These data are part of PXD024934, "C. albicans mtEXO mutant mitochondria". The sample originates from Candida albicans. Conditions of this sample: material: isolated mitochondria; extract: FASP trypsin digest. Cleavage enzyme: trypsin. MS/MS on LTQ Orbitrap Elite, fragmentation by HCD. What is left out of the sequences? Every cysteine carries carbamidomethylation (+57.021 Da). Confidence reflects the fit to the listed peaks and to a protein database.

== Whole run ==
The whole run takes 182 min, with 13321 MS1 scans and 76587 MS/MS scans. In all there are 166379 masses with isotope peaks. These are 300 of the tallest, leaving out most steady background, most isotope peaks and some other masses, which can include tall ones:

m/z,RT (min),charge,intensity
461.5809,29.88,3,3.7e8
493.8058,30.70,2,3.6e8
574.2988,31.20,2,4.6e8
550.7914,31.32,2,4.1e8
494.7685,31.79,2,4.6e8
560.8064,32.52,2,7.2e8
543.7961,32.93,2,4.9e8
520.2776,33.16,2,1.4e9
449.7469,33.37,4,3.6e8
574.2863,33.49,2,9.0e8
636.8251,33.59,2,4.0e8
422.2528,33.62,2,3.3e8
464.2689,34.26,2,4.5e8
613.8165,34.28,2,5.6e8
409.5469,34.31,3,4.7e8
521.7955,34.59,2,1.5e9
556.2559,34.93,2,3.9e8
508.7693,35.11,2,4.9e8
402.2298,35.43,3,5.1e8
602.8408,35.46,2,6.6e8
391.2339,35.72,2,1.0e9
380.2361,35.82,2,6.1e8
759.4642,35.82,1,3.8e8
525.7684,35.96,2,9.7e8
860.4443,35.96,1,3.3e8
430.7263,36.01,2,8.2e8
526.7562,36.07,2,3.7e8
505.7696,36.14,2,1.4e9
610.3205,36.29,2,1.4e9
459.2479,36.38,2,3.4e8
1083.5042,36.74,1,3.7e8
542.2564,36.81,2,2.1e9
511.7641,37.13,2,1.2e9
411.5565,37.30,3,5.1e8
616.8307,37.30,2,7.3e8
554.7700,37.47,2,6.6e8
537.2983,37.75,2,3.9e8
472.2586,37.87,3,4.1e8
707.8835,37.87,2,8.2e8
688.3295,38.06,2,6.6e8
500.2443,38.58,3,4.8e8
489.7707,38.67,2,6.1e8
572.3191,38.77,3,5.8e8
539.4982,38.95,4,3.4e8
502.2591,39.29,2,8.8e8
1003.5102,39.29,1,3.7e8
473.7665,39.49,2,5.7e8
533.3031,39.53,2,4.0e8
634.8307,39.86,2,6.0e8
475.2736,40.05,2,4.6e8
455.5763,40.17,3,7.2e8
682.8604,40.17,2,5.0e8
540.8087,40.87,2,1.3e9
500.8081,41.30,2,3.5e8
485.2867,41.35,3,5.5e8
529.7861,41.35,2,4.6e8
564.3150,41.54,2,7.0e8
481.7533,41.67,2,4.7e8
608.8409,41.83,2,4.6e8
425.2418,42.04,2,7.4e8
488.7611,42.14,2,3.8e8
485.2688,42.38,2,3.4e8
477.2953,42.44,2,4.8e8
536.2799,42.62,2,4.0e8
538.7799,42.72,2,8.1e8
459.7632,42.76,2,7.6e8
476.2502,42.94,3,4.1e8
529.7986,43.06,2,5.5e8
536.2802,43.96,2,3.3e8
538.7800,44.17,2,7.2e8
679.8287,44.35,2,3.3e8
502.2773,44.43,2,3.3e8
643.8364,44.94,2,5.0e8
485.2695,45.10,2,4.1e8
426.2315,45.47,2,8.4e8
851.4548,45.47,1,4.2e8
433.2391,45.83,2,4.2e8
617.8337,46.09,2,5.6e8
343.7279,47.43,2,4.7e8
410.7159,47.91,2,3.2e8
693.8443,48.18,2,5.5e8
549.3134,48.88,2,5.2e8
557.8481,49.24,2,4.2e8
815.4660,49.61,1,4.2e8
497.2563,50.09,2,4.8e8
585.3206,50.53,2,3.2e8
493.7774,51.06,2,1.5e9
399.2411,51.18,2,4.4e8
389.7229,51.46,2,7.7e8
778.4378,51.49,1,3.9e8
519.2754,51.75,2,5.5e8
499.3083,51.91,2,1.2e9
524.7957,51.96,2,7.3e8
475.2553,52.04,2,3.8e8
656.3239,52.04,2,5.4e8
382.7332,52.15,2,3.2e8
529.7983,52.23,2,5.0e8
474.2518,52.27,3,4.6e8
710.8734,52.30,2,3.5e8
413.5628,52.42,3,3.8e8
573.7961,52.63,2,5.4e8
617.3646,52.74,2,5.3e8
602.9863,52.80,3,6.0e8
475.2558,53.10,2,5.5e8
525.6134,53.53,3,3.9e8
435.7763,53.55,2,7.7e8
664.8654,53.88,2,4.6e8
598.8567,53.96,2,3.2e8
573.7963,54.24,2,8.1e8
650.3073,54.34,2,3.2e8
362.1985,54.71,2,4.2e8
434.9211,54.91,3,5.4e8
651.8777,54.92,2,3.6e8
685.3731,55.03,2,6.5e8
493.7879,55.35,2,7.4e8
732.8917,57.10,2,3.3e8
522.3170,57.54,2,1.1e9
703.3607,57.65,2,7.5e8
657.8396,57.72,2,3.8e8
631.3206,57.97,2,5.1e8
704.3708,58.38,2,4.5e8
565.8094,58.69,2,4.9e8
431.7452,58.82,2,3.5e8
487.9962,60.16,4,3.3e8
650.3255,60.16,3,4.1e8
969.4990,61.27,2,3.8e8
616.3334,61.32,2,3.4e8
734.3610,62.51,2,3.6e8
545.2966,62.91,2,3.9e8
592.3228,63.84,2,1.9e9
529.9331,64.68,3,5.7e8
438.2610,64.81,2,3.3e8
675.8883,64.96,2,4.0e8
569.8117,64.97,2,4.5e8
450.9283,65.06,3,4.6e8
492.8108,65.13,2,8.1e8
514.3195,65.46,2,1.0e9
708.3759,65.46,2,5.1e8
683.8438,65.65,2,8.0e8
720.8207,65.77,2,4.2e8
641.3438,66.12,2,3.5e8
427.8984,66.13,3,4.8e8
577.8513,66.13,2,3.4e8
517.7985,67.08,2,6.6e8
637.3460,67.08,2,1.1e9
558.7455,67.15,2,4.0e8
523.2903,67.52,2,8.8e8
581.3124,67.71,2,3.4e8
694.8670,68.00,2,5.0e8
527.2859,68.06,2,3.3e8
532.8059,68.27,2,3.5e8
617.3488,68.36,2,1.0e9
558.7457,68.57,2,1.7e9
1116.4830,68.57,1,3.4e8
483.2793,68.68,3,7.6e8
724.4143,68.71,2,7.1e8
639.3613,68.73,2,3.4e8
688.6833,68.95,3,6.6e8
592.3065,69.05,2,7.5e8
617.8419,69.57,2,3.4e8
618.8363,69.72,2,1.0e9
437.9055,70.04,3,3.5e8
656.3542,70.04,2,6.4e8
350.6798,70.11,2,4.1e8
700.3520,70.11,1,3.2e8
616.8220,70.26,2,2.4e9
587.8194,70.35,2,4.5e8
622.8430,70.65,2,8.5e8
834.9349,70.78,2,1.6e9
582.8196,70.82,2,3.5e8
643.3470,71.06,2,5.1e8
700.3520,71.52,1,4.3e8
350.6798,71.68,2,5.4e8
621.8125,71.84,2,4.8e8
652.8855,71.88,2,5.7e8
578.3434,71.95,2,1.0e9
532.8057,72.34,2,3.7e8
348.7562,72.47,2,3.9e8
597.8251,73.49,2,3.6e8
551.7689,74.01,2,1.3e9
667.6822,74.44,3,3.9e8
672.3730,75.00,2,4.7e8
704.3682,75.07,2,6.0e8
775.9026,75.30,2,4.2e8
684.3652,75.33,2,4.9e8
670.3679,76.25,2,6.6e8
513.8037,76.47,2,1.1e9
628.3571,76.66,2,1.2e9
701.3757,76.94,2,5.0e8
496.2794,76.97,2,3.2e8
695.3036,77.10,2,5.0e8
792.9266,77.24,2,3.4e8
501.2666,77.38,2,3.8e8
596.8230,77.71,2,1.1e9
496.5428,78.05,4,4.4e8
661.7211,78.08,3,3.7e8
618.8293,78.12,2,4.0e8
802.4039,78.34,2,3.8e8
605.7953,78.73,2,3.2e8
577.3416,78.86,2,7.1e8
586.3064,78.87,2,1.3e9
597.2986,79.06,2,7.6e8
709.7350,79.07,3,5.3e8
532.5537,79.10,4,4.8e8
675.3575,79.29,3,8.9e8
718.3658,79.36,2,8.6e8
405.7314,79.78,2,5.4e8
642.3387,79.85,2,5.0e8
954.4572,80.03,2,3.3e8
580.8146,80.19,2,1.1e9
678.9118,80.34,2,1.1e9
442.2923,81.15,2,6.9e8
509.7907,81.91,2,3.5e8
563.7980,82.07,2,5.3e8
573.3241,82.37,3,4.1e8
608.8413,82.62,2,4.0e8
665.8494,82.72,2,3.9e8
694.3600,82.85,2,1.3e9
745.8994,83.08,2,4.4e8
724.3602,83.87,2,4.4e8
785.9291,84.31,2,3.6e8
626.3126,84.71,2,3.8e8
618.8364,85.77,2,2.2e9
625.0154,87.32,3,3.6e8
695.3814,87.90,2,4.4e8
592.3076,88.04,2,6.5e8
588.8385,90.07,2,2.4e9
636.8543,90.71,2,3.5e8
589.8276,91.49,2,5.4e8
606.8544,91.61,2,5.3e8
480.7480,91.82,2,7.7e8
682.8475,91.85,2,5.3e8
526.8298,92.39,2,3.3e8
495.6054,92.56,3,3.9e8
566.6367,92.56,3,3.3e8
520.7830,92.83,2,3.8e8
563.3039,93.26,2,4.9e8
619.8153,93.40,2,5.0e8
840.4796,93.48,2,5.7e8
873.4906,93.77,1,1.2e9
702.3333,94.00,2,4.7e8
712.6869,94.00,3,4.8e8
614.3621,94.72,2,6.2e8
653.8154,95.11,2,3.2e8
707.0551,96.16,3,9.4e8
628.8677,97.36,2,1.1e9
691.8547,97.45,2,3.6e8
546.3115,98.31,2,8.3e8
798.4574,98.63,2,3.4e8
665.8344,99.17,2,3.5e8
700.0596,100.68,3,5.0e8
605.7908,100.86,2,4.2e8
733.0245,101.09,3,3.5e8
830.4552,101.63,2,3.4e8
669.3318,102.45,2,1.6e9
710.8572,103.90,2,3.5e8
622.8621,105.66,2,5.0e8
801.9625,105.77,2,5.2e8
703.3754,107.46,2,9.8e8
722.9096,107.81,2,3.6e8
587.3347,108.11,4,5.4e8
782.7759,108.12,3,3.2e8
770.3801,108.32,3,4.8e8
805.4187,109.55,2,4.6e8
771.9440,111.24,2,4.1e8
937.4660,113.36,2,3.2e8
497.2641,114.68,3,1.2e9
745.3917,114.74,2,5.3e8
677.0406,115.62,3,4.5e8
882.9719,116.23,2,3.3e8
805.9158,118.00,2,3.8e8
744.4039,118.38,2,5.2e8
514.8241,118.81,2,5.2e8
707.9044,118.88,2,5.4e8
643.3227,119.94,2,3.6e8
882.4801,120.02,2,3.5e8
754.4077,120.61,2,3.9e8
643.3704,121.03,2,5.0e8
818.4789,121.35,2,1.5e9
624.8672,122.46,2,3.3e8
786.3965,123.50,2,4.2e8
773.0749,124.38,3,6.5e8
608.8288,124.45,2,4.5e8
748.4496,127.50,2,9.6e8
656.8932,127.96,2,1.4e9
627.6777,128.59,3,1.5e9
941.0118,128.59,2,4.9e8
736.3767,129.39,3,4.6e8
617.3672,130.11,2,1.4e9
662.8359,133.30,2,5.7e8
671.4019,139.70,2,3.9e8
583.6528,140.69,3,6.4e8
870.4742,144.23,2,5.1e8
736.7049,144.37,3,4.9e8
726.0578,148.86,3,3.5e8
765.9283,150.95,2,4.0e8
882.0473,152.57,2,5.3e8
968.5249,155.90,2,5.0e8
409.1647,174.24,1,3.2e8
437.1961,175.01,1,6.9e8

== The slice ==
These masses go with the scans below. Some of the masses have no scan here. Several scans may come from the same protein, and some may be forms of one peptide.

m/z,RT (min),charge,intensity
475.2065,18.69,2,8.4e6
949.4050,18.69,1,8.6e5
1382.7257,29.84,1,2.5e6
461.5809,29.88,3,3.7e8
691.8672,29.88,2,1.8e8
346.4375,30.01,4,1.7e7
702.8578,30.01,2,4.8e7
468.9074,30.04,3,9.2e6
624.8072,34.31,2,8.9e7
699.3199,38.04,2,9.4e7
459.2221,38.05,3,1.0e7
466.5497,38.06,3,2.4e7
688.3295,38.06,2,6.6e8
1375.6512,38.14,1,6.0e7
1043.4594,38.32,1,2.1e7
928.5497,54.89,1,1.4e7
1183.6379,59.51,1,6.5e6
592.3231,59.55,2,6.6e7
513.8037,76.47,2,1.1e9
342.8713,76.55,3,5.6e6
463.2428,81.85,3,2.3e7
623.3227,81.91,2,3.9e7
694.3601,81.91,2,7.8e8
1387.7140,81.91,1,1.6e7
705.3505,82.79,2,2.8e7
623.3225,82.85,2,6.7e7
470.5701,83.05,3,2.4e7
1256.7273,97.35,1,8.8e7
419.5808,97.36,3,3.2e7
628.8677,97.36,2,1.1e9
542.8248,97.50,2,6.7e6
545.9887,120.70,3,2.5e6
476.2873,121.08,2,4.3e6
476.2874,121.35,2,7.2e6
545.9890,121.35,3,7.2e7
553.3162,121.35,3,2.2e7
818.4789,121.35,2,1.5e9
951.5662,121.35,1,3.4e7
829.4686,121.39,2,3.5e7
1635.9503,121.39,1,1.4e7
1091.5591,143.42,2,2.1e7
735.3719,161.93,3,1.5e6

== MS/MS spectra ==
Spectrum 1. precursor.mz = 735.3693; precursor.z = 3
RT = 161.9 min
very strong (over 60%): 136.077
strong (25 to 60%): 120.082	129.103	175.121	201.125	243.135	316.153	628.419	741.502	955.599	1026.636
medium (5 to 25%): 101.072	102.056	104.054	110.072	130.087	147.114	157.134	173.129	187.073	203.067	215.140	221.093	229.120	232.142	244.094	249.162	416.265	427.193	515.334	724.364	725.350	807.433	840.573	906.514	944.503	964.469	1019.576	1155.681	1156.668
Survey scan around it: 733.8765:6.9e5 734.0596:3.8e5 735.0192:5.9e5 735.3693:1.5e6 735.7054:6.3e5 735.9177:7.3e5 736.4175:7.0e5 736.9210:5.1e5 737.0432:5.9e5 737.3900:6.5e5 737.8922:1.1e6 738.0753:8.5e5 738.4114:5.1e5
What it could be: {"IYGLNNIQAEELVEFSSGAK with a sodium ion in place of a proton (+21.982 Da) (unlocalised)": "very low"}
From: ATP synthase subunit alpha (ATP1, A0A1D8PDC4), if the peptide is right
Interpreted peaks: 101.07 (immonium Q); 102.06 (immonium E); 120.08 (immonium F); 129.10 (y1-H2O); 130.09 (y1-NH3); 136.08 (immonium Y); 147.11 (y1); 201.13 (y2-NH3); 249.16 (a2); 725.35 (y7); 964.47 (y18^2)

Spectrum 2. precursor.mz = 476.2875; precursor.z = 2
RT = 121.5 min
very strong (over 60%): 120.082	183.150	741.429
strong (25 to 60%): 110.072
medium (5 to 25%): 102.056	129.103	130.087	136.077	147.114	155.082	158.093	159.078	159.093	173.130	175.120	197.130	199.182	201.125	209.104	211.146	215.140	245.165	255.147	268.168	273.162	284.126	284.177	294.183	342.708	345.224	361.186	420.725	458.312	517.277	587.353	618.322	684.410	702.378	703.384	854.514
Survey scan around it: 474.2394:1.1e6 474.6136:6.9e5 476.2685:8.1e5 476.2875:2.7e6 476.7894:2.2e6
What it could be: {"PIGPELLGR": "high"}
From: ATP synthase subunit alpha (ATP1, A0A1D8PDC4)
Interpreted peaks: 102.06 (immonium E); 155.08 (int(GP)); 158.09 (y1-NH3); 175.12 (y1); 183.15 (a2); 211.15 (b2); 268.17 (b3); 284.13 (int(GPE)); 294.18 (y5^2); 342.71 (y6^2); 345.22 (y3); 458.31 (y4); 587.35 (y5); 684.41 (y6); 741.43 (y7); 854.51 (y8)

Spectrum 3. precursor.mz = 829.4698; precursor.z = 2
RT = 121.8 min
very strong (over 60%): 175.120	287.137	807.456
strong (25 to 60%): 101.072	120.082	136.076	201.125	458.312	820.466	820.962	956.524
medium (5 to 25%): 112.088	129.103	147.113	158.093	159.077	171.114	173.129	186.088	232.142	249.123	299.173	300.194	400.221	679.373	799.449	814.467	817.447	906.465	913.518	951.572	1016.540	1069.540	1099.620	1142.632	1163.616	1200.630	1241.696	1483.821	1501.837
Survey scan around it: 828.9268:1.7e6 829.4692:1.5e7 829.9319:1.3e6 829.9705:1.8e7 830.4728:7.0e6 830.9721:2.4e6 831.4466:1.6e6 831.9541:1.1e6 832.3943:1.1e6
What it could be: {"TGQIVSVPIGPELLGR with a sodium ion in place of a proton (+21.982 Da); the site is not settled": "low"}
From: ATP synthase subunit alpha (ATP1, A0A1D8PDC4), if the peptide is right
Interpreted peaks: 101.07 (immonium Q); 112.09 (immonium R-NH3); 158.09 (y1-NH3); 159.08 (b2); 171.11 (int(IG)); 175.12 (y1); 186.09 (int(GQ)); 232.14 (y2); 287.14 (b3); 299.17 (int(GQI)); 300.19 (int(IVS)); 400.22 (b4); 458.31 (y4); 820.47 (precursor-H2O^2); 820.96 (precursor-NH3^2); 956.52 (y9-NH3); 1142.63 (y11-NH3); 1200.63 (b12); 1241.70 (y12-NH3); 1483.82 (b15)

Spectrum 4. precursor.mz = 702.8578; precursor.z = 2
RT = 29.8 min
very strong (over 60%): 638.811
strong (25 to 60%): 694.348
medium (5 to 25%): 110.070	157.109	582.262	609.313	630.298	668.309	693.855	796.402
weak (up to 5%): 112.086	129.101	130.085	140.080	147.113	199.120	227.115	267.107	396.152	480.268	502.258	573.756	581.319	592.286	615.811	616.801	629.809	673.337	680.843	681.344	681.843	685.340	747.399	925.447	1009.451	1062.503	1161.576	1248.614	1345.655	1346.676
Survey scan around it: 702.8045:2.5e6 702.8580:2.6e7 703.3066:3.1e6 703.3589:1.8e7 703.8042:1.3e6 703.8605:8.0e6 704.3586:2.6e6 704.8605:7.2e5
What it could be: unidentified

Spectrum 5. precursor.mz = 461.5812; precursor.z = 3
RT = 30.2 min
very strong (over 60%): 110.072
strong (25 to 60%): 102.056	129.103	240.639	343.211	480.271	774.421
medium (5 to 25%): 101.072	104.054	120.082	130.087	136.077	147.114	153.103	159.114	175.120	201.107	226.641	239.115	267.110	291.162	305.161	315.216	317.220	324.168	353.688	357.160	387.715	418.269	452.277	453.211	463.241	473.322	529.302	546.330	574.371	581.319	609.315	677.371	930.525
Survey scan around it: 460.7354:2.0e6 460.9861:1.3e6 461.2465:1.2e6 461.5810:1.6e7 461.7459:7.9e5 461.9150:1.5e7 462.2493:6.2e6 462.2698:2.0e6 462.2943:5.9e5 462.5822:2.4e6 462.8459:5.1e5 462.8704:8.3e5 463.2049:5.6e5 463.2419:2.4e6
What it could be: {"RSVHEPMQTGLK": "high"}
From: ATP synthase subunit alpha (ATP1, A0A1D8PDC4)
Interpreted peaks: 101.07 (immonium Q); 102.06 (immonium E); 104.05 (immonium M); 110.07 (immonium H); 129.10 (y1-H2O); 130.09 (y1-NH3); 147.11 (y1); 159.11 (y3^2); 239.12 (int(HE-CO)); 240.64 (b4^2); 267.11 (int(HE)); 305.16 (b5^2); 315.22 (a3); 317.22 (y3); 324.17 (int(SVH)); 343.21 (b3); 353.69 (b6^2); 357.16 (int(PMQ)); 387.72 (y7^2); 418.27 (y4); 452.28 (a4); 453.21 (int(SVHE)); 463.24 (b4-NH3); 480.27 (b4); 529.30 (y5-NH3); 546.33 (y5); 581.32 (a5); 609.32 (b5); 677.37 (y6); 774.42 (y7)

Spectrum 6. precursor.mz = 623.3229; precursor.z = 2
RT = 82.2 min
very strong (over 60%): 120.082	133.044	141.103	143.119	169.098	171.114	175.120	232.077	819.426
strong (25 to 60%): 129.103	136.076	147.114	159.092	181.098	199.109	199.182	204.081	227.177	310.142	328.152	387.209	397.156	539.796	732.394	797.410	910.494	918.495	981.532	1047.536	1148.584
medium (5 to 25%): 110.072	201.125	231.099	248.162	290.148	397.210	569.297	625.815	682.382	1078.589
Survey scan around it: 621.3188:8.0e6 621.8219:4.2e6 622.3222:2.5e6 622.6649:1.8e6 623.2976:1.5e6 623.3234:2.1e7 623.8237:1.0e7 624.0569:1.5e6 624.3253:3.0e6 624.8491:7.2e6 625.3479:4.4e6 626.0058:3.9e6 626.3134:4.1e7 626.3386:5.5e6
What it could be: {"PTEVSSILEDR": "high"}
From: ATP synthase subunit alpha (ATP1, A0A1D8PDC4)
Interpreted peaks: 171.11 (a2); 175.12 (y1); 181.10 (b2-H2O); 199.11 (b2); 290.15 (y2); 310.14 (b3-H2O); 328.15 (b3); 732.39 (y6); 819.43 (y7); 918.50 (y8); 1047.54 (y9); 1148.58 (y10)

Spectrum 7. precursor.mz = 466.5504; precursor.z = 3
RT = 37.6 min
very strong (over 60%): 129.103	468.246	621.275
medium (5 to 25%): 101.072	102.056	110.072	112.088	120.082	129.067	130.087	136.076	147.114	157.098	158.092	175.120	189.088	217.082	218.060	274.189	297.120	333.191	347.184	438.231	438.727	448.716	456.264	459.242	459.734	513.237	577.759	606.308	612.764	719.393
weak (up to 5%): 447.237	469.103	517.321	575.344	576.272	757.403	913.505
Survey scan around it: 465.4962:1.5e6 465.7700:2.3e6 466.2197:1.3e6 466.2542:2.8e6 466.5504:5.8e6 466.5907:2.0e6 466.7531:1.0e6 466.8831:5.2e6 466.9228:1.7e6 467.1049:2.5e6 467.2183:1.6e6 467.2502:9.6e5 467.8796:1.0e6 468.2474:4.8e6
What it could be: {"GVSEEANLNETGR with a sodium ion in place of a proton (+21.982 Da) (unlocalised)": "fairly high"}
From: ATP synthase subunit alpha (ATP1, A0A1D8PDC4)
Interpreted peaks: 102.06 (immonium E); 112.09 (immonium R-NH3); 129.10 (a2); 157.10 (b2); 158.09 (y1-NH3); 175.12 (y1); 189.09 (int(SE-CO)); 217.08 (int(SE)); 333.19 (y3); 513.24 (y9^2); 576.27 (y5); 577.76 (y10^2); 612.76 (y11-NH3^2); 621.28 (y11^2)

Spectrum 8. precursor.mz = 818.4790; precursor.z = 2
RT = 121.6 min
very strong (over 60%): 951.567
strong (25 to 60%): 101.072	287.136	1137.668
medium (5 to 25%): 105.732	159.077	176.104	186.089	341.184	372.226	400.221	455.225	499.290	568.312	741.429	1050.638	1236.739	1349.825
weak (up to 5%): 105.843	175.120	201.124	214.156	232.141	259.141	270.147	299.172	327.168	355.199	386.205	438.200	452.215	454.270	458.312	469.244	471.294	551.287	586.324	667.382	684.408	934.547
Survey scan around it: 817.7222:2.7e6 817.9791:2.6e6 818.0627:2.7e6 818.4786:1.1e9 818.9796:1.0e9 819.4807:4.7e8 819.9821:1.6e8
Compared with scan 2, this peptide measures about 684.38 Da heavier. The two peak together, so the shorter may have broken off the longer in the ion source. Shared peaks include scan 2's y1, y4, y6 and y7.
What it could be: {"TGQIVSVPIGPELLGR": "high"}
From: ATP synthase subunit alpha (ATP1, A0A1D8PDC4)
Interpreted peaks: 101.07 (immonium Q); 159.08 (b2); 175.12 (y1); 186.09 (int(GQ)); 232.14 (y2); 259.14 (a3); 287.14 (b3); 299.17 (int(GQI)); 372.23 (a4); 400.22 (b4); 458.31 (y4); 471.29 (a5); 499.29 (b5); 568.31 (b6-H2O); 586.32 (b6); 667.38 (b7-H2O); 684.41 (y6); 741.43 (y7); 934.55 (b10-H2O); 951.57 (y9); 1050.64 (y10); 1137.67 (y11); 1236.74 (y12); 1349.83 (y13)

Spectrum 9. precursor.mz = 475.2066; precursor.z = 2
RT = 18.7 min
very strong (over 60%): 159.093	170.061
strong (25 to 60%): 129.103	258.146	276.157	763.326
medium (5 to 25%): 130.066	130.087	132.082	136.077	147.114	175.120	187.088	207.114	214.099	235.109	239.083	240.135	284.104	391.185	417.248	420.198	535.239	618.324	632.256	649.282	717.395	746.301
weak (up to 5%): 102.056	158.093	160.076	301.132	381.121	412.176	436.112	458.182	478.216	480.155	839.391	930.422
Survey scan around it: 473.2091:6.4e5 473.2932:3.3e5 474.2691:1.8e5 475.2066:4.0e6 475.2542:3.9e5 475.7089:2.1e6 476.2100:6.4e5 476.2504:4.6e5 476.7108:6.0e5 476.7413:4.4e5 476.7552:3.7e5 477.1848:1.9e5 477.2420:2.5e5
What it could be: {"WNNGSDEK": "high"}
From: ATP synthase subunit alpha (ATP1, A0A1D8PDC4)
Interpreted peaks: 102.06 (immonium E); 129.10 (y1-H2O); 130.09 (y1-NH3); 147.11 (y1); 159.09 (immonium W); 258.15 (y2-H2O); 276.16 (y2); 284.10 (b2-NH3); 301.13 (b2); 391.19 (y3); 478.22 (y4); 535.24 (y5); 632.26 (y6-NH3); 649.28 (y6); 746.30 (y7-NH3); 763.33 (y7)

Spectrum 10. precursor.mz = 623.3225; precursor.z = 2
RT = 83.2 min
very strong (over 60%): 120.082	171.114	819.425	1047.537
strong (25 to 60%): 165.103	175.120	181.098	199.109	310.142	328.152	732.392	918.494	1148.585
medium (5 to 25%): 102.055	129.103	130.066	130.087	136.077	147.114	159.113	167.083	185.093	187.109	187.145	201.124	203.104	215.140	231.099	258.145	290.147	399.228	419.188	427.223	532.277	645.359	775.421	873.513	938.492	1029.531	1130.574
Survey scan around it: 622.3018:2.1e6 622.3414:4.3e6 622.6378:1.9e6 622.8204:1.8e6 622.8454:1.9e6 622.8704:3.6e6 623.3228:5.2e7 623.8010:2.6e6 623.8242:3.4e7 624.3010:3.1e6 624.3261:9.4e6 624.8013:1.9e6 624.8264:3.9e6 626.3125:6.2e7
Same precursor as scan 6. Shared peaks include scan 6's b3, y1, y2, y6, y7, y8, y9 and y10.
What it could be: {"PTEVSSILEDR": "high"}
From: ATP synthase subunit alpha (ATP1, A0A1D8PDC4)
Interpreted peaks: 102.06 (immonium E); 159.11 (int(VS-CO)); 171.11 (a2); 175.12 (y1); 181.10 (b2-H2O); 187.11 (int(VS)); 199.11 (b2); 201.12 (int(SI)); 203.10 (int(TE-CO)); 231.10 (int(TE)); 290.15 (y2); 310.14 (b3-H2O); 328.15 (b3); 399.23 (a4); 419.19 (y3); 427.22 (b4); 532.28 (y4); 645.36 (y5); 732.39 (y6); 819.43 (y7); 918.49 (y8); 938.49 (b9-H2O); 1029.53 (y9-H2O); 1047.54 (y9); 1130.57 (y10-H2O); 1148.59 (y10)

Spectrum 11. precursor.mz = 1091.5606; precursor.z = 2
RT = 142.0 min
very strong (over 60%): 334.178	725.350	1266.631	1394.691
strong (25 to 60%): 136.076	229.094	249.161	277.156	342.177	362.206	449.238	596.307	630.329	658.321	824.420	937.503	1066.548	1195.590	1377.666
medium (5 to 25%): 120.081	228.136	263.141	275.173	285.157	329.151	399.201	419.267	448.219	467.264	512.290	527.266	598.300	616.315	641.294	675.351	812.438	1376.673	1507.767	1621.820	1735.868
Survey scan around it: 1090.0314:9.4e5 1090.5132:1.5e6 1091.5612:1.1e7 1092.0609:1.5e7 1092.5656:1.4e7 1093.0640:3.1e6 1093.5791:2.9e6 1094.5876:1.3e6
What it could be: {"IYGLNNIQAEELVEFSSGAK": "high"}
From: ATP synthase subunit alpha (ATP1, A0A1D8PDC4)
Interpreted peaks: 120.08 (immonium F); 136.08 (immonium Y); 228.14 (int(LN)); 229.09 (int(NN)); 249.16 (a2); 275.17 (y3); 277.16 (b2); 285.16 (int(GLN)); 334.18 (b3); 342.18 (int(LNN)); 362.21 (y4); 399.20 (int(GLNN)); 448.22 (int(YGLN)); 449.24 (y5); 596.31 (y6); 598.30 (y11^2); 658.32 (b6-NH3); 675.35 (b6); 725.35 (y7); 824.42 (y8); 937.50 (y9); 1066.55 (y10); 1195.59 (y11); 1266.63 (y12); 1376.67 (y13-H2O); 1377.67 (y13-NH3); 1394.69 (y13); 1507.77 (y14); 1621.82 (y15); 1735.87 (y16)

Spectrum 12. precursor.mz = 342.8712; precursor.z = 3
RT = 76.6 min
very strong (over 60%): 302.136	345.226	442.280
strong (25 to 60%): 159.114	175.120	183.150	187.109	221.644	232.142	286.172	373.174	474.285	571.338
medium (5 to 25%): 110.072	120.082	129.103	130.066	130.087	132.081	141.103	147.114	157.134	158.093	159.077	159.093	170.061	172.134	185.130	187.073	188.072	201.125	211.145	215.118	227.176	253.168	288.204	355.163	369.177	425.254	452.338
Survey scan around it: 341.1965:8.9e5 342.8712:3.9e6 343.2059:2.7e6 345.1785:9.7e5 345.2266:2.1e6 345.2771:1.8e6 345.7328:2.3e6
What it could be: {"SVDALVPIGR": "high"}
From: ATP synthase subunit alpha (ATP1, A0A1D8PDC4)
Interpreted peaks: 157.13 (int(AL-CO)); 158.09 (y1-NH3); 159.08 (int(DA-CO)); 159.11 (a2); 175.12 (y1); 183.15 (int(PI-CO)); 185.13 (int(AL)); 187.07 (int(DA)); 187.11 (b2); 211.15 (int(PI)); 215.12 (y2-NH3); 221.64 (y4^2); 232.14 (y2); 302.14 (b3); 345.23 (y3); 355.16 (b4-H2O); 373.17 (b4); 425.25 (y4-NH3); 442.28 (y4)

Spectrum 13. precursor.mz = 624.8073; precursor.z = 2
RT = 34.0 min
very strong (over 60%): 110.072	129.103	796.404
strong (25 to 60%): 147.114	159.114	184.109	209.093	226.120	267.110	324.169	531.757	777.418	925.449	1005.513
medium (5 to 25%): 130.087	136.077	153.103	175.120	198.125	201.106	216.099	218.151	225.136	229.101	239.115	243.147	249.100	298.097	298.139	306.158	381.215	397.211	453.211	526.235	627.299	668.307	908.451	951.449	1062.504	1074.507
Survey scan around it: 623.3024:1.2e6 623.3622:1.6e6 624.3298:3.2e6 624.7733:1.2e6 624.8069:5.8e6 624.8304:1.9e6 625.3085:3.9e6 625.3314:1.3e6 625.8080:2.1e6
What it could be: no peptide assigned

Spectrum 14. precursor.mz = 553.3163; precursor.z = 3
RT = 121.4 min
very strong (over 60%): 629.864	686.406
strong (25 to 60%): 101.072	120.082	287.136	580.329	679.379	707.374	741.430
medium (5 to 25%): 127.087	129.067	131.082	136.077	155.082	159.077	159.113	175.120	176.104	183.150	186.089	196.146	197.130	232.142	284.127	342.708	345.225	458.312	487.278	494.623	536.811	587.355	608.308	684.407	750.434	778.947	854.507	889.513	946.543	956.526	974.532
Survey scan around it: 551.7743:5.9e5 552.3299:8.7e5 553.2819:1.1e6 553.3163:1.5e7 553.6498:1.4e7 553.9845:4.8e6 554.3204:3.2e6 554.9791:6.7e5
What it could be: unidentified

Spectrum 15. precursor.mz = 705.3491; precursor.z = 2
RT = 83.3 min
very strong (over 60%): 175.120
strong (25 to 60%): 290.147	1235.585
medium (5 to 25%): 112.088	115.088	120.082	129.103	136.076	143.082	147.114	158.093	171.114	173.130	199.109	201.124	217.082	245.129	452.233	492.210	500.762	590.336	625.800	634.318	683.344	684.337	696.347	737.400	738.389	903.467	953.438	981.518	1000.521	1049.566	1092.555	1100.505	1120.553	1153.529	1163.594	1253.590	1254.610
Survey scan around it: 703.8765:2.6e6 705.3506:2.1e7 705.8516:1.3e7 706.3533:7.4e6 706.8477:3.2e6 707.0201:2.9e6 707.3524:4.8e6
What it could be: unassigned

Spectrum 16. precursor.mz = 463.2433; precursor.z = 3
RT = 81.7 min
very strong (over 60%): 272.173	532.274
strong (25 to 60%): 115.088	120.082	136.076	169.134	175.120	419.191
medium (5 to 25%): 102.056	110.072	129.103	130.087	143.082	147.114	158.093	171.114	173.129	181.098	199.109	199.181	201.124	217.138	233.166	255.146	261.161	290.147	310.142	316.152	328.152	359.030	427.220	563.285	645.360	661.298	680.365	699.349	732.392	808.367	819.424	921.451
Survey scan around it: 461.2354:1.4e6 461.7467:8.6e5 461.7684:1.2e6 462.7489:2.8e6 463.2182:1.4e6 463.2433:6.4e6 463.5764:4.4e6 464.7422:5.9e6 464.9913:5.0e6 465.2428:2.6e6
Compared with scan 6, the neutral mass is about 142.08 Da heavier. Recurring here: scan 6's y1, y2, y6 and y7.
What it could be: {"AAPTEVSSILEDR": "high"}
From: ATP synthase subunit alpha (ATP1, A0A1D8PDC4)
Interpreted peaks: 102.06 (immonium E); 115.09 (a2); 143.08 (b2); 158.09 (y1-NH3); 175.12 (y1); 290.15 (y2); 310.14 (int(PTE-H2O)); 316.15 (int(EVS)); 328.15 (int(PTE)); 419.19 (y3); 427.22 (int(PTEV)); 532.27 (y4); 645.36 (y5); 732.39 (y6); 819.42 (y7)

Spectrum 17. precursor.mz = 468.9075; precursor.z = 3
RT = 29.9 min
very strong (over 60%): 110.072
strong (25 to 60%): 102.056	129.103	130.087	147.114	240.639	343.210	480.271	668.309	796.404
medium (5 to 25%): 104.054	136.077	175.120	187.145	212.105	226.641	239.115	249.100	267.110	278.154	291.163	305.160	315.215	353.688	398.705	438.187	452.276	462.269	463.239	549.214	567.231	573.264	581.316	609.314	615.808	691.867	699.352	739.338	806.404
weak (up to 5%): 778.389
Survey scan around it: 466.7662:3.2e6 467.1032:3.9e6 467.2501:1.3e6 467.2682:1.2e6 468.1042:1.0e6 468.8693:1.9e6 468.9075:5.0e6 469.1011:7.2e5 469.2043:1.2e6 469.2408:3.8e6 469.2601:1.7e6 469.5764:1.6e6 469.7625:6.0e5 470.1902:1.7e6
What it could be: no reliable match

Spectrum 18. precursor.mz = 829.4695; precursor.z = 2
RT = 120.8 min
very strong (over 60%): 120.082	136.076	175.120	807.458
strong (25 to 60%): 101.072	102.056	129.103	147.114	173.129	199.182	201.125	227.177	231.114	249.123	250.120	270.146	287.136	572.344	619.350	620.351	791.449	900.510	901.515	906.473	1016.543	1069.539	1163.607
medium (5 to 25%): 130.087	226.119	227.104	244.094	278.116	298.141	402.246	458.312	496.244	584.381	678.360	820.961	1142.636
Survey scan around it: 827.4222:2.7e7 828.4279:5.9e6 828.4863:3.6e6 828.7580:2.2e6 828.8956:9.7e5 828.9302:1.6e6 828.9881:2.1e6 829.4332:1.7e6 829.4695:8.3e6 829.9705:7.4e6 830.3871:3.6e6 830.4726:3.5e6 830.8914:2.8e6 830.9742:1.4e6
What it could be: unknown

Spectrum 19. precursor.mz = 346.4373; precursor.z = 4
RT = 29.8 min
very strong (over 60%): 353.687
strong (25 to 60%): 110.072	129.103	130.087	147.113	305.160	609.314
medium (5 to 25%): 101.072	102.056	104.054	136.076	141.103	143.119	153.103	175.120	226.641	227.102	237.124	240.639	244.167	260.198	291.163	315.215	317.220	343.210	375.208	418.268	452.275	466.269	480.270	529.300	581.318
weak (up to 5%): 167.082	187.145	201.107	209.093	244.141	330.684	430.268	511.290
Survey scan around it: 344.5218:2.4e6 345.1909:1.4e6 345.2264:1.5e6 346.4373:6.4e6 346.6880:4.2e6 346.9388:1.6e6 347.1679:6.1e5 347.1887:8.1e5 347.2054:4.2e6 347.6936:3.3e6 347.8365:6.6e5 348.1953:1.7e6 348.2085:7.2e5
Same neutral mass as scan 5, in a different charge state and at about the same time. Recurring here: scan 5's b4, b4^2, b5, b5^2, b6^2, y1, y3 and y4.
What it could be: {"RSVHEPMQTGLK": "high"}
From: ATP synthase subunit alpha (ATP1, A0A1D8PDC4)
Interpreted peaks: 101.07 (immonium Q); 102.06 (immonium E); 104.05 (immonium M); 110.07 (immonium H); 129.10 (y1-H2O); 130.09 (y1-NH3); 147.11 (y1); 209.09 (int(EP-H2O)); 227.10 (int(EP)); 240.64 (b4^2); 244.14 (b2); 260.20 (y2); 305.16 (b5^2); 315.22 (a3); 317.22 (y3); 343.21 (b3); 353.69 (b6^2); 418.27 (y4); 452.28 (a4); 480.27 (b4); 529.30 (y5-NH3); 581.32 (a5); 609.31 (b5)

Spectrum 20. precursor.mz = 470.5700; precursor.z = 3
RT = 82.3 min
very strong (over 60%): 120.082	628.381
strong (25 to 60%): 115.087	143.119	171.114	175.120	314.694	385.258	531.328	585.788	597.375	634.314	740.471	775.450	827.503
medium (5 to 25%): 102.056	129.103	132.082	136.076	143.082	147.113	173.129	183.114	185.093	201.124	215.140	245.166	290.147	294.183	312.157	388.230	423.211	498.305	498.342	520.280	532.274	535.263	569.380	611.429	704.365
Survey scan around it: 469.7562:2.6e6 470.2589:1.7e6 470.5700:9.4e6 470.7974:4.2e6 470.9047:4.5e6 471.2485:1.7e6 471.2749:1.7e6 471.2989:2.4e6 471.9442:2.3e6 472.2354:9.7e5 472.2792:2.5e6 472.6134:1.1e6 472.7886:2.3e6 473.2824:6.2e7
Against scan 16, this peptide measures about 21.98 Da heavier. The peaks in common include scan 16's b2, y1, y2 and y4.
What it could be: {"AAPTEVSSILEDR and a sodium ion in place of a proton (+21.982 Da), position not fixed by the fragments": "fairly high"}
From: ATP synthase subunit alpha (ATP1, A0A1D8PDC4)
Interpreted peaks: 102.06 (immonium E); 115.09 (a2); 143.08 (b2); 175.12 (y1); 290.15 (y2); 423.21 (y11^3); 532.27 (y4); 535.26 (y9^2); 585.79 (y10^2); 634.31 (y11^2)

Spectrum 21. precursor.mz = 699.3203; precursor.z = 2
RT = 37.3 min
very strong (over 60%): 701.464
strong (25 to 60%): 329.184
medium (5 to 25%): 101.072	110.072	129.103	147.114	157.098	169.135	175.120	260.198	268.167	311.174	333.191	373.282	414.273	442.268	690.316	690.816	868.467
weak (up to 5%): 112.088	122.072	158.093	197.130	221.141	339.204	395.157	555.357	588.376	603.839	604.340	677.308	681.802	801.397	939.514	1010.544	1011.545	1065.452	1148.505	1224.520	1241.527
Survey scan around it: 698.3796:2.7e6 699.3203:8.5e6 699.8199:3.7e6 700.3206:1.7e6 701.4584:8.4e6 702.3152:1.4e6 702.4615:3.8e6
What it could be: {"GVSEEANLNETGR and a sodium ion in place of a proton (+21.982 Da), position not fixed by the fragments": "very low"}
From: ATP synthase subunit alpha (ATP1, A0A1D8PDC4), if the peptide is right
Interpreted peaks: 112.09 (immonium R-NH3); 129.10 (a2); 157.10 (b2); 158.09 (y1-NH3); 175.12 (y1); 333.19 (y3); 395.16 (b4); 690.32 (precursor-H2O^2); 690.82 (precursor-H2O^2 isotope); 1065.45 (b10); 1224.52 (y11-NH3)

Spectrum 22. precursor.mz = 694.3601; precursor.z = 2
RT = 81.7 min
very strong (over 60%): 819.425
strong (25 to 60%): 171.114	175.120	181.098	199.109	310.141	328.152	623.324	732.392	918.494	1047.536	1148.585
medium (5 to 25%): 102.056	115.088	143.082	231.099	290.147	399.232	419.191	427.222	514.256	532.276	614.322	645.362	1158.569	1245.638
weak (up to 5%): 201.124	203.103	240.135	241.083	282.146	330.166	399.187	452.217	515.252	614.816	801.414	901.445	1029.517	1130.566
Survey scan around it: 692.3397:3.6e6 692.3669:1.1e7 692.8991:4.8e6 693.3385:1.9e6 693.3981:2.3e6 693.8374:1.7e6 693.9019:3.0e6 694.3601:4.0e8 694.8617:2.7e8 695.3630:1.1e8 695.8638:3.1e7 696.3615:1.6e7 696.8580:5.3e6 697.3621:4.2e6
Same neutral mass as scan 16, at another charge and at about the same time. The peaks in common include that scan's b2, y1, y2, y3, y4, y5, y6 and y7.
What it could be: {"AAPTEVSSILEDR": "high"}
From: ATP synthase subunit alpha (ATP1, A0A1D8PDC4)
Interpreted peaks: 102.06 (immonium E); 115.09 (a2); 143.08 (b2); 171.11 (int(PT-CO)); 175.12 (y1); 181.10 (int(PT-H2O)); 199.11 (int(PT)); 201.12 (int(SI)); 203.10 (int(TE-CO)); 231.10 (int(TE)); 240.14 (b3); 290.15 (y2); 310.14 (int(PTE-H2O)); 328.15 (int(PTE)); 330.17 (int(TEV)); 399.19 (int(APTE)); 419.19 (y3); 427.22 (int(PTEV)); 452.22 (b5-H2O); 514.26 (int(PTEVS)); 515.25 (y4-NH3); 532.28 (y4); 614.32 (y11-H2O^2); 623.32 (y11^2); 645.36 (y5); 732.39 (y6); 801.41 (y7-H2O); 819.43 (y7); 918.49 (y8); 1047.54 (y9); 1130.57 (y10-H2O); 1148.59 (y10); 1245.64 (y11)

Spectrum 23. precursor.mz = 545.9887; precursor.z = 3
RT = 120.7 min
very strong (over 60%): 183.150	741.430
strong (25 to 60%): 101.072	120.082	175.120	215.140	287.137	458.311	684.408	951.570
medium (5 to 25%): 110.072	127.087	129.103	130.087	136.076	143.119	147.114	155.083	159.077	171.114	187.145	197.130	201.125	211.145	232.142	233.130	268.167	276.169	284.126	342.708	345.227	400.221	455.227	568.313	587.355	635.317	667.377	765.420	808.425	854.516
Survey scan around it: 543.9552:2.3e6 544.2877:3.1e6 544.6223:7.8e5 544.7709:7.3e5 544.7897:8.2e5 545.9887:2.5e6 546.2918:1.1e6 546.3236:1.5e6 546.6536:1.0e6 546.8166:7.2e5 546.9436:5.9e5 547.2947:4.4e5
The same neutral mass as scan 8, in a different charge state. Recurring here: scan 8's b3, b4, y1, y2, y4, y6, y7 and y9.
What it could be: {"TGQIVSVPIGPELLGR": "high"}
From: ATP synthase subunit alpha (ATP1, A0A1D8PDC4)
Interpreted peaks: 101.07 (immonium Q); 127.09 (int(GP-CO)); 143.12 (int(IG-CO)); 155.08 (int(GP)); 159.08 (b2); 171.11 (int(IG)); 175.12 (y1); 183.15 (int(PI-CO)); 197.13 (int(VP)); 211.15 (int(PI)); 232.14 (y2); 268.17 (int(PIG)); 284.13 (int(GPE)); 287.14 (b3); 342.71 (y6^2); 345.23 (y3); 400.22 (b4); 458.31 (y4); 568.31 (b6-H2O); 587.36 (y5); 667.38 (b7-H2O); 684.41 (y6); 741.43 (y7); 765.42 (b8-NH3); 854.52 (y8); 951.57 (y9)

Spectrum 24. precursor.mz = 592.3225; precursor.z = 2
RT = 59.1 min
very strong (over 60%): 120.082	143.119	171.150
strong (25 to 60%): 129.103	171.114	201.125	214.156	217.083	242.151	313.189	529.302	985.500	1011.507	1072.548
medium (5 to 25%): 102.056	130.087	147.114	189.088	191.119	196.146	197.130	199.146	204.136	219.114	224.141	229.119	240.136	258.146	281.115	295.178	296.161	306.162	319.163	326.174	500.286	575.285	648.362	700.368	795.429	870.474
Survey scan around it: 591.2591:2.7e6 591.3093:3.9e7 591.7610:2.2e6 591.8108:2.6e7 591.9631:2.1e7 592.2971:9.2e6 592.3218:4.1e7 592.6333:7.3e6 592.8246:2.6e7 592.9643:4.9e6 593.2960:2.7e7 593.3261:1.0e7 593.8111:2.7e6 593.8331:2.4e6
What it could be: {"VVDGLGNPIDGK": "high"}
From: ATP synthase subunit alpha (ATP1, A0A1D8PDC4)
Interpreted peaks: 129.10 (y1-H2O); 130.09 (y1-NH3); 147.11 (y1); 171.15 (a2); 199.15 (b2); 204.14 (y2); 296.16 (b3-H2O); 319.16 (y3); 326.17 (int(PID)); 529.30 (y5); 700.37 (y7); 870.47 (y9); 985.50 (y10)

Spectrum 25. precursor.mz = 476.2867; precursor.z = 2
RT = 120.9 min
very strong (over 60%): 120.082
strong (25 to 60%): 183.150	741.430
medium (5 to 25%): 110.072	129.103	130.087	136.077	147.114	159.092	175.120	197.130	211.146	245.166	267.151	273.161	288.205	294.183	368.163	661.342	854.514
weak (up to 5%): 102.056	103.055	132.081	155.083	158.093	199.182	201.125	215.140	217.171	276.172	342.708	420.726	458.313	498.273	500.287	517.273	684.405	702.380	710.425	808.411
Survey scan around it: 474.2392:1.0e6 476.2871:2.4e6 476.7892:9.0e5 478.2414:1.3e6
The same precursor as scan 2. Recurring here: that scan's b2, y1, y4, y5^2, y6, y6^2, y7 and y8.
What it could be: {"PIGPELLGR": "high"}
From: ATP synthase subunit alpha (ATP1, A0A1D8PDC4)
Interpreted peaks: 102.06 (immonium E); 158.09 (y1-NH3); 175.12 (y1); 183.15 (a2); 211.15 (b2); 294.18 (y5^2); 342.71 (y6^2); 458.31 (y4); 684.41 (y6); 741.43 (y7); 854.51 (y8)

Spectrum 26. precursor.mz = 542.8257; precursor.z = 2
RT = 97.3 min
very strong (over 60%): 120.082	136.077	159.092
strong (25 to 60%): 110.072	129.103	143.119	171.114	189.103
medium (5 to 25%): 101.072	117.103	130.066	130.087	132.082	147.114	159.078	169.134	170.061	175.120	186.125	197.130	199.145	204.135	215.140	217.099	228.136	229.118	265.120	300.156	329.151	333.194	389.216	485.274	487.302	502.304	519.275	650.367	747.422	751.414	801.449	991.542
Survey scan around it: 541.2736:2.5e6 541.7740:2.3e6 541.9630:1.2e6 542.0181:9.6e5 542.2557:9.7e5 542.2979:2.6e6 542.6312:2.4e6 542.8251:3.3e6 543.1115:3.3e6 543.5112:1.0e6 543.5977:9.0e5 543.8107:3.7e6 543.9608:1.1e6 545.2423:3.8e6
What it could be: {"VALDAILNQK": "high"}
From: ATP synthase subunit alpha (ATP1, A0A1D8PDC4)
Interpreted peaks: 101.07 (immonium Q); 129.10 (y1-H2O); 130.09 (y1-NH3); 143.12 (a2); 147.11 (y1); 171.11 (b2); 389.22 (y3); 485.27 (y4-NH3); 502.30 (y4); 801.45 (y7)

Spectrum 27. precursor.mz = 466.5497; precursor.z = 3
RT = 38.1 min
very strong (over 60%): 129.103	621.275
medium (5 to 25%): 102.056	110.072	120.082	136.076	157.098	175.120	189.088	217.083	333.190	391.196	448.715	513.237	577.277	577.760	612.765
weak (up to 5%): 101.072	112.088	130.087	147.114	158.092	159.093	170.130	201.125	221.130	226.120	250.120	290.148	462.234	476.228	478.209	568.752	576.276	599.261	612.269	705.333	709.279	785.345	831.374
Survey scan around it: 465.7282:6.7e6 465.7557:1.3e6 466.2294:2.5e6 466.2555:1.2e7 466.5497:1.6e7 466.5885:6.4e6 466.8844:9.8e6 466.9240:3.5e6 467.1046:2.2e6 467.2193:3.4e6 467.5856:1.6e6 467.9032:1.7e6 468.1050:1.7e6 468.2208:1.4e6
The same precursor as scan 7. Recurring here: that scan's b2, y1, y3, y5, y9^2, y10^2 and y11^2.
What it could be: {"GVSEEANLNETGR, carrying a sodium ion in place of a proton (+21.982 Da) at an undetermined site": "fairly high"}
From: ATP synthase subunit alpha (ATP1, A0A1D8PDC4)
Interpreted peaks: 102.06 (immonium E); 112.09 (immonium R-NH3); 129.10 (a2); 157.10 (b2); 158.09 (y1-NH3); 175.12 (y1); 189.09 (int(SE-CO)); 217.08 (int(SE)); 226.12 (b3-H2O); 333.19 (y3); 462.23 (y4); 513.24 (y9^2); 568.75 (y10-H2O^2); 576.28 (y5); 577.76 (y10^2); 612.27 (y11-H2O^2); 612.77 (y11-NH3^2); 621.28 (y11^2); 709.28 (b7)

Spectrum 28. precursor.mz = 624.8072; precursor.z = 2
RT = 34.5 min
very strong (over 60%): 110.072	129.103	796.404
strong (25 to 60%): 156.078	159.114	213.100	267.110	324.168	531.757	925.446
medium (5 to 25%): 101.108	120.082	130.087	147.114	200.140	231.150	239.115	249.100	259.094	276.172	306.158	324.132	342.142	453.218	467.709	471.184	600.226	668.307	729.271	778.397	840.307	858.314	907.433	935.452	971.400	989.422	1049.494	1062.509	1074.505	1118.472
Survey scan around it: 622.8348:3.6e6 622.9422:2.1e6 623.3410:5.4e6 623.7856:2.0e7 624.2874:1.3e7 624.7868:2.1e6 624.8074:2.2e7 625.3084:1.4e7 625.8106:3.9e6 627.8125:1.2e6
What it could be: unidentified

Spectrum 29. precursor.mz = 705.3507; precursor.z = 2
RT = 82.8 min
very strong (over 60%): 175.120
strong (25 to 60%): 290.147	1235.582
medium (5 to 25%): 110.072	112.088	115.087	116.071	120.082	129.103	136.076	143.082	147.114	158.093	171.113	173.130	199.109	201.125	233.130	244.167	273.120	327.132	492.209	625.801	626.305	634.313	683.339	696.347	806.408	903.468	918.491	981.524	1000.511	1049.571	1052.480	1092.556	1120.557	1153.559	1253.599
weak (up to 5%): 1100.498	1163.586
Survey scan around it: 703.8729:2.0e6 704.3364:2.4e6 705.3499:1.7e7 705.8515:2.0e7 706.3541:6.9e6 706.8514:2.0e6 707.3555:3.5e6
What it could be: unknown

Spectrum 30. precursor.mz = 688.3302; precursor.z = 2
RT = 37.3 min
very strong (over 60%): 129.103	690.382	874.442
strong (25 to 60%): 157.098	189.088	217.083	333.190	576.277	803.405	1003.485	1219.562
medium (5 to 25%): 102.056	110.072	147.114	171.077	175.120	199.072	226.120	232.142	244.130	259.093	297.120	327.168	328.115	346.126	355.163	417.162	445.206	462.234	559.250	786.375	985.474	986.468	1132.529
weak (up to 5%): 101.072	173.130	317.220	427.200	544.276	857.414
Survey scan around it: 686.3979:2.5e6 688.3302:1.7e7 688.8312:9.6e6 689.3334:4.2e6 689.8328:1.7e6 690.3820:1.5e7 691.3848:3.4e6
Compared with scan 27, the neutral mass is about 21.98 Da lighter. Shared peaks include that scan's b2, y1, y3, y4 and y5.
What it could be: {"GVSEEANLNETGR": "high"}
From: ATP synthase subunit alpha (ATP1, A0A1D8PDC4)
Interpreted peaks: 102.06 (immonium E); 129.10 (a2); 157.10 (b2); 175.12 (y1); 189.09 (int(SE-CO)); 199.07 (int(SE-H2O)); 217.08 (int(SE)); 226.12 (b3-H2O); 232.14 (y2); 244.13 (b3); 259.09 (int(EE)); 328.12 (int(SEE-H2O)); 333.19 (y3); 346.13 (int(SEE)); 355.16 (b4-H2O); 417.16 (int(SEEA)); 445.21 (y4-NH3); 462.23 (y4); 559.25 (y5-NH3); 576.28 (y5); 786.38 (y7-NH3); 803.41 (y7); 857.41 (y8-NH3); 874.44 (y8); 985.47 (y9-H2O); 986.47 (y9-NH3); 1003.49 (y9); 1132.53 (y10); 1219.56 (y11)

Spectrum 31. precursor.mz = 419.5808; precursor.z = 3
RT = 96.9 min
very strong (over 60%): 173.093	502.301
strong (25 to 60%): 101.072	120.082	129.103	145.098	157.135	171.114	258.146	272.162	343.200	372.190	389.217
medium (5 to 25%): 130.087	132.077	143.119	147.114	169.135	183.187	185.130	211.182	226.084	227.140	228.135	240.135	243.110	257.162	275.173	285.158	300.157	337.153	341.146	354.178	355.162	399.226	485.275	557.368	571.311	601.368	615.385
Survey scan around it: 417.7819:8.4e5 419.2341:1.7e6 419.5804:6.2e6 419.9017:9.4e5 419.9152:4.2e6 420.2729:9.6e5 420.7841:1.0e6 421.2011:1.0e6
Against scan 26, the neutral mass is about 172.08 Da heavier. The peaks in common include that scan's y1, y3 and y4. Moved by the same mass: scan 26's b2 to 343.20 (b4 here).
What it could be: {"TAVALDAILNQK": "high"}
From: ATP synthase subunit alpha (ATP1, A0A1D8PDC4)
Interpreted peaks: 101.07 (immonium Q); 129.10 (y1-H2O); 130.09 (y1-NH3); 143.12 (int(AV-CO)); 145.10 (a2); 147.11 (y1); 157.14 (int(AL-CO)); 171.11 (int(AV)); 173.09 (b2); 185.13 (int(AL)); 228.14 (int(LN)); 243.11 (int(NQ)); 257.16 (y2-H2O); 258.15 (y2-NH3); 272.16 (b3); 275.17 (y2); 300.16 (int(ALD)); 343.20 (b4); 372.19 (y3-NH3); 389.22 (y3); 399.23 (int(VALD)); 485.28 (y4-NH3); 502.30 (y4); 571.31 (b6); 615.39 (y5)

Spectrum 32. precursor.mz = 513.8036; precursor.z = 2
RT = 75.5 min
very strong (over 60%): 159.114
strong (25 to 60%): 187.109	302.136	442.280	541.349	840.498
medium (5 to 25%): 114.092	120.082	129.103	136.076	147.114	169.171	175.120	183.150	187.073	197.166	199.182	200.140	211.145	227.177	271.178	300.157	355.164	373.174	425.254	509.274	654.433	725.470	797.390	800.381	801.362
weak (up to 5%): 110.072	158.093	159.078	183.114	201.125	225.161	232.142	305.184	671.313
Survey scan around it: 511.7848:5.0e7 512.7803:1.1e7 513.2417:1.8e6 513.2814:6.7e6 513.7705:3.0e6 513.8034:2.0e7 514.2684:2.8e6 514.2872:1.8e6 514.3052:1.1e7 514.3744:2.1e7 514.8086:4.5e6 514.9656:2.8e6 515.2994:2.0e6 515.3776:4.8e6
The same neutral mass as scan 12, in a different charge state. Shared peaks include that scan's b2, b3, b4, y1, y2 and y4.
What it could be: {"SVDALVPIGR": "high"}
From: ATP synthase subunit alpha (ATP1, A0A1D8PDC4)
Interpreted peaks: 158.09 (y1-NH3); 159.08 (int(DA-CO)); 159.11 (a2); 175.12 (y1); 183.15 (int(PI-CO)); 187.07 (int(DA)); 187.11 (b2); 211.15 (int(PI)); 232.14 (y2); 271.18 (y5^2); 300.16 (int(DAL)); 302.14 (b3); 355.16 (b4-H2O); 373.17 (b4); 425.25 (y4-NH3); 442.28 (y4); 541.35 (y5); 654.43 (y6); 725.47 (y7); 840.50 (y8)

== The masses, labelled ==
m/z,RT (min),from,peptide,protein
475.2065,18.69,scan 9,WNNGSDEK,ATP1
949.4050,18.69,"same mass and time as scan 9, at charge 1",WNNGSDEK,ATP1
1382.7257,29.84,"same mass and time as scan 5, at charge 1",RSVHEPMQTGLK,ATP1
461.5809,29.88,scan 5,RSVHEPMQTGLK,ATP1
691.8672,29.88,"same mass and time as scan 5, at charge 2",RSVHEPMQTGLK,ATP1
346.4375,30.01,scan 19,RSVHEPMQTGLK,ATP1
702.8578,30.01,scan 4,unlabelled,-
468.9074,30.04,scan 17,unlabelled,-
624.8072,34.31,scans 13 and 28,unlabelled,-
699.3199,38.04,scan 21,"GVSEEANLNETGR plus a sodium ion in place of a proton (+21.982 Da), site not determined (only a guess)","ATP1, if the peptide is right"
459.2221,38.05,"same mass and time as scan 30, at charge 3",GVSEEANLNETGR,ATP1
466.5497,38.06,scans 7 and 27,"GVSEEANLNETGR and a sodium ion in place of a proton (+21.982 Da), position not fixed by the fragments",ATP1
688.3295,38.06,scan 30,GVSEEANLNETGR,ATP1
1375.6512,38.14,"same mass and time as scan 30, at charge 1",GVSEEANLNETGR,ATP1
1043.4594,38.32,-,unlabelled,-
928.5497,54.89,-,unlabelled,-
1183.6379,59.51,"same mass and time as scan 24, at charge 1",VVDGLGNPIDGK,ATP1
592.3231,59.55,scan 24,VVDGLGNPIDGK,ATP1
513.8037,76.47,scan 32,SVDALVPIGR,ATP1
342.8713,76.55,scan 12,SVDALVPIGR,ATP1
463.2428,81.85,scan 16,AAPTEVSSILEDR,ATP1
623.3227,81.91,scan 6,PTEVSSILEDR,ATP1
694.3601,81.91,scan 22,AAPTEVSSILEDR,ATP1
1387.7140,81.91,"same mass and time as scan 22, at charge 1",AAPTEVSSILEDR,ATP1
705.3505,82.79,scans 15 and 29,unlabelled,-
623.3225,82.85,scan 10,PTEVSSILEDR,ATP1
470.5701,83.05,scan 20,AAPTEVSSILEDR with a sodium ion in place of a proton (+21.982 Da); the site is not settled,ATP1
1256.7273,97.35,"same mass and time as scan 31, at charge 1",TAVALDAILNQK,ATP1
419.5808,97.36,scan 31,TAVALDAILNQK,ATP1
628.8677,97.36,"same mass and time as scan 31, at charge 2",TAVALDAILNQK,ATP1
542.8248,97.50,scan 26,VALDAILNQK,ATP1
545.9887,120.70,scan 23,TGQIVSVPIGPELLGR,ATP1
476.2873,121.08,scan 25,PIGPELLGR,ATP1
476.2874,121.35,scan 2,PIGPELLGR,ATP1
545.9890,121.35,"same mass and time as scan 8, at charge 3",TGQIVSVPIGPELLGR,ATP1
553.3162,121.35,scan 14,unlabelled,-
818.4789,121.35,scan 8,TGQIVSVPIGPELLGR,ATP1
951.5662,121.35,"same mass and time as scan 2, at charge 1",PIGPELLGR,ATP1
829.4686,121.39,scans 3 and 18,"TGQIVSVPIGPELLGR, carrying a sodium ion in place of a proton (+21.982 Da) at an undetermined site (only a guess)","ATP1, if the peptide is right"
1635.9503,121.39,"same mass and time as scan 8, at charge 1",TGQIVSVPIGPELLGR,ATP1
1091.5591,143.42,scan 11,IYGLNNIQAEELVEFSSGAK,ATP1
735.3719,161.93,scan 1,"IYGLNNIQAEELVEFSSGAK and a sodium ion in place of a proton (+21.982 Da), position not fixed by the fragments (only a guess)","ATP1, if the peptide is right"

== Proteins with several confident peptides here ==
- Scans 2, 5, 6, 7, 8, 9, 10, 11, 12, 16, 19, 20, 22, 23, 24, 25, 26, 27, 30, 31 and 32: 12 peptides of ATP synthase subunit alpha (ATP1, A0A1D8PDC4). These scans cover residues 41-53, 56-68, 79-98, 129-156, 178-199, 214-225 and 227-234 of its 546 residues. Scans 1, 3 and 21 may belong here too.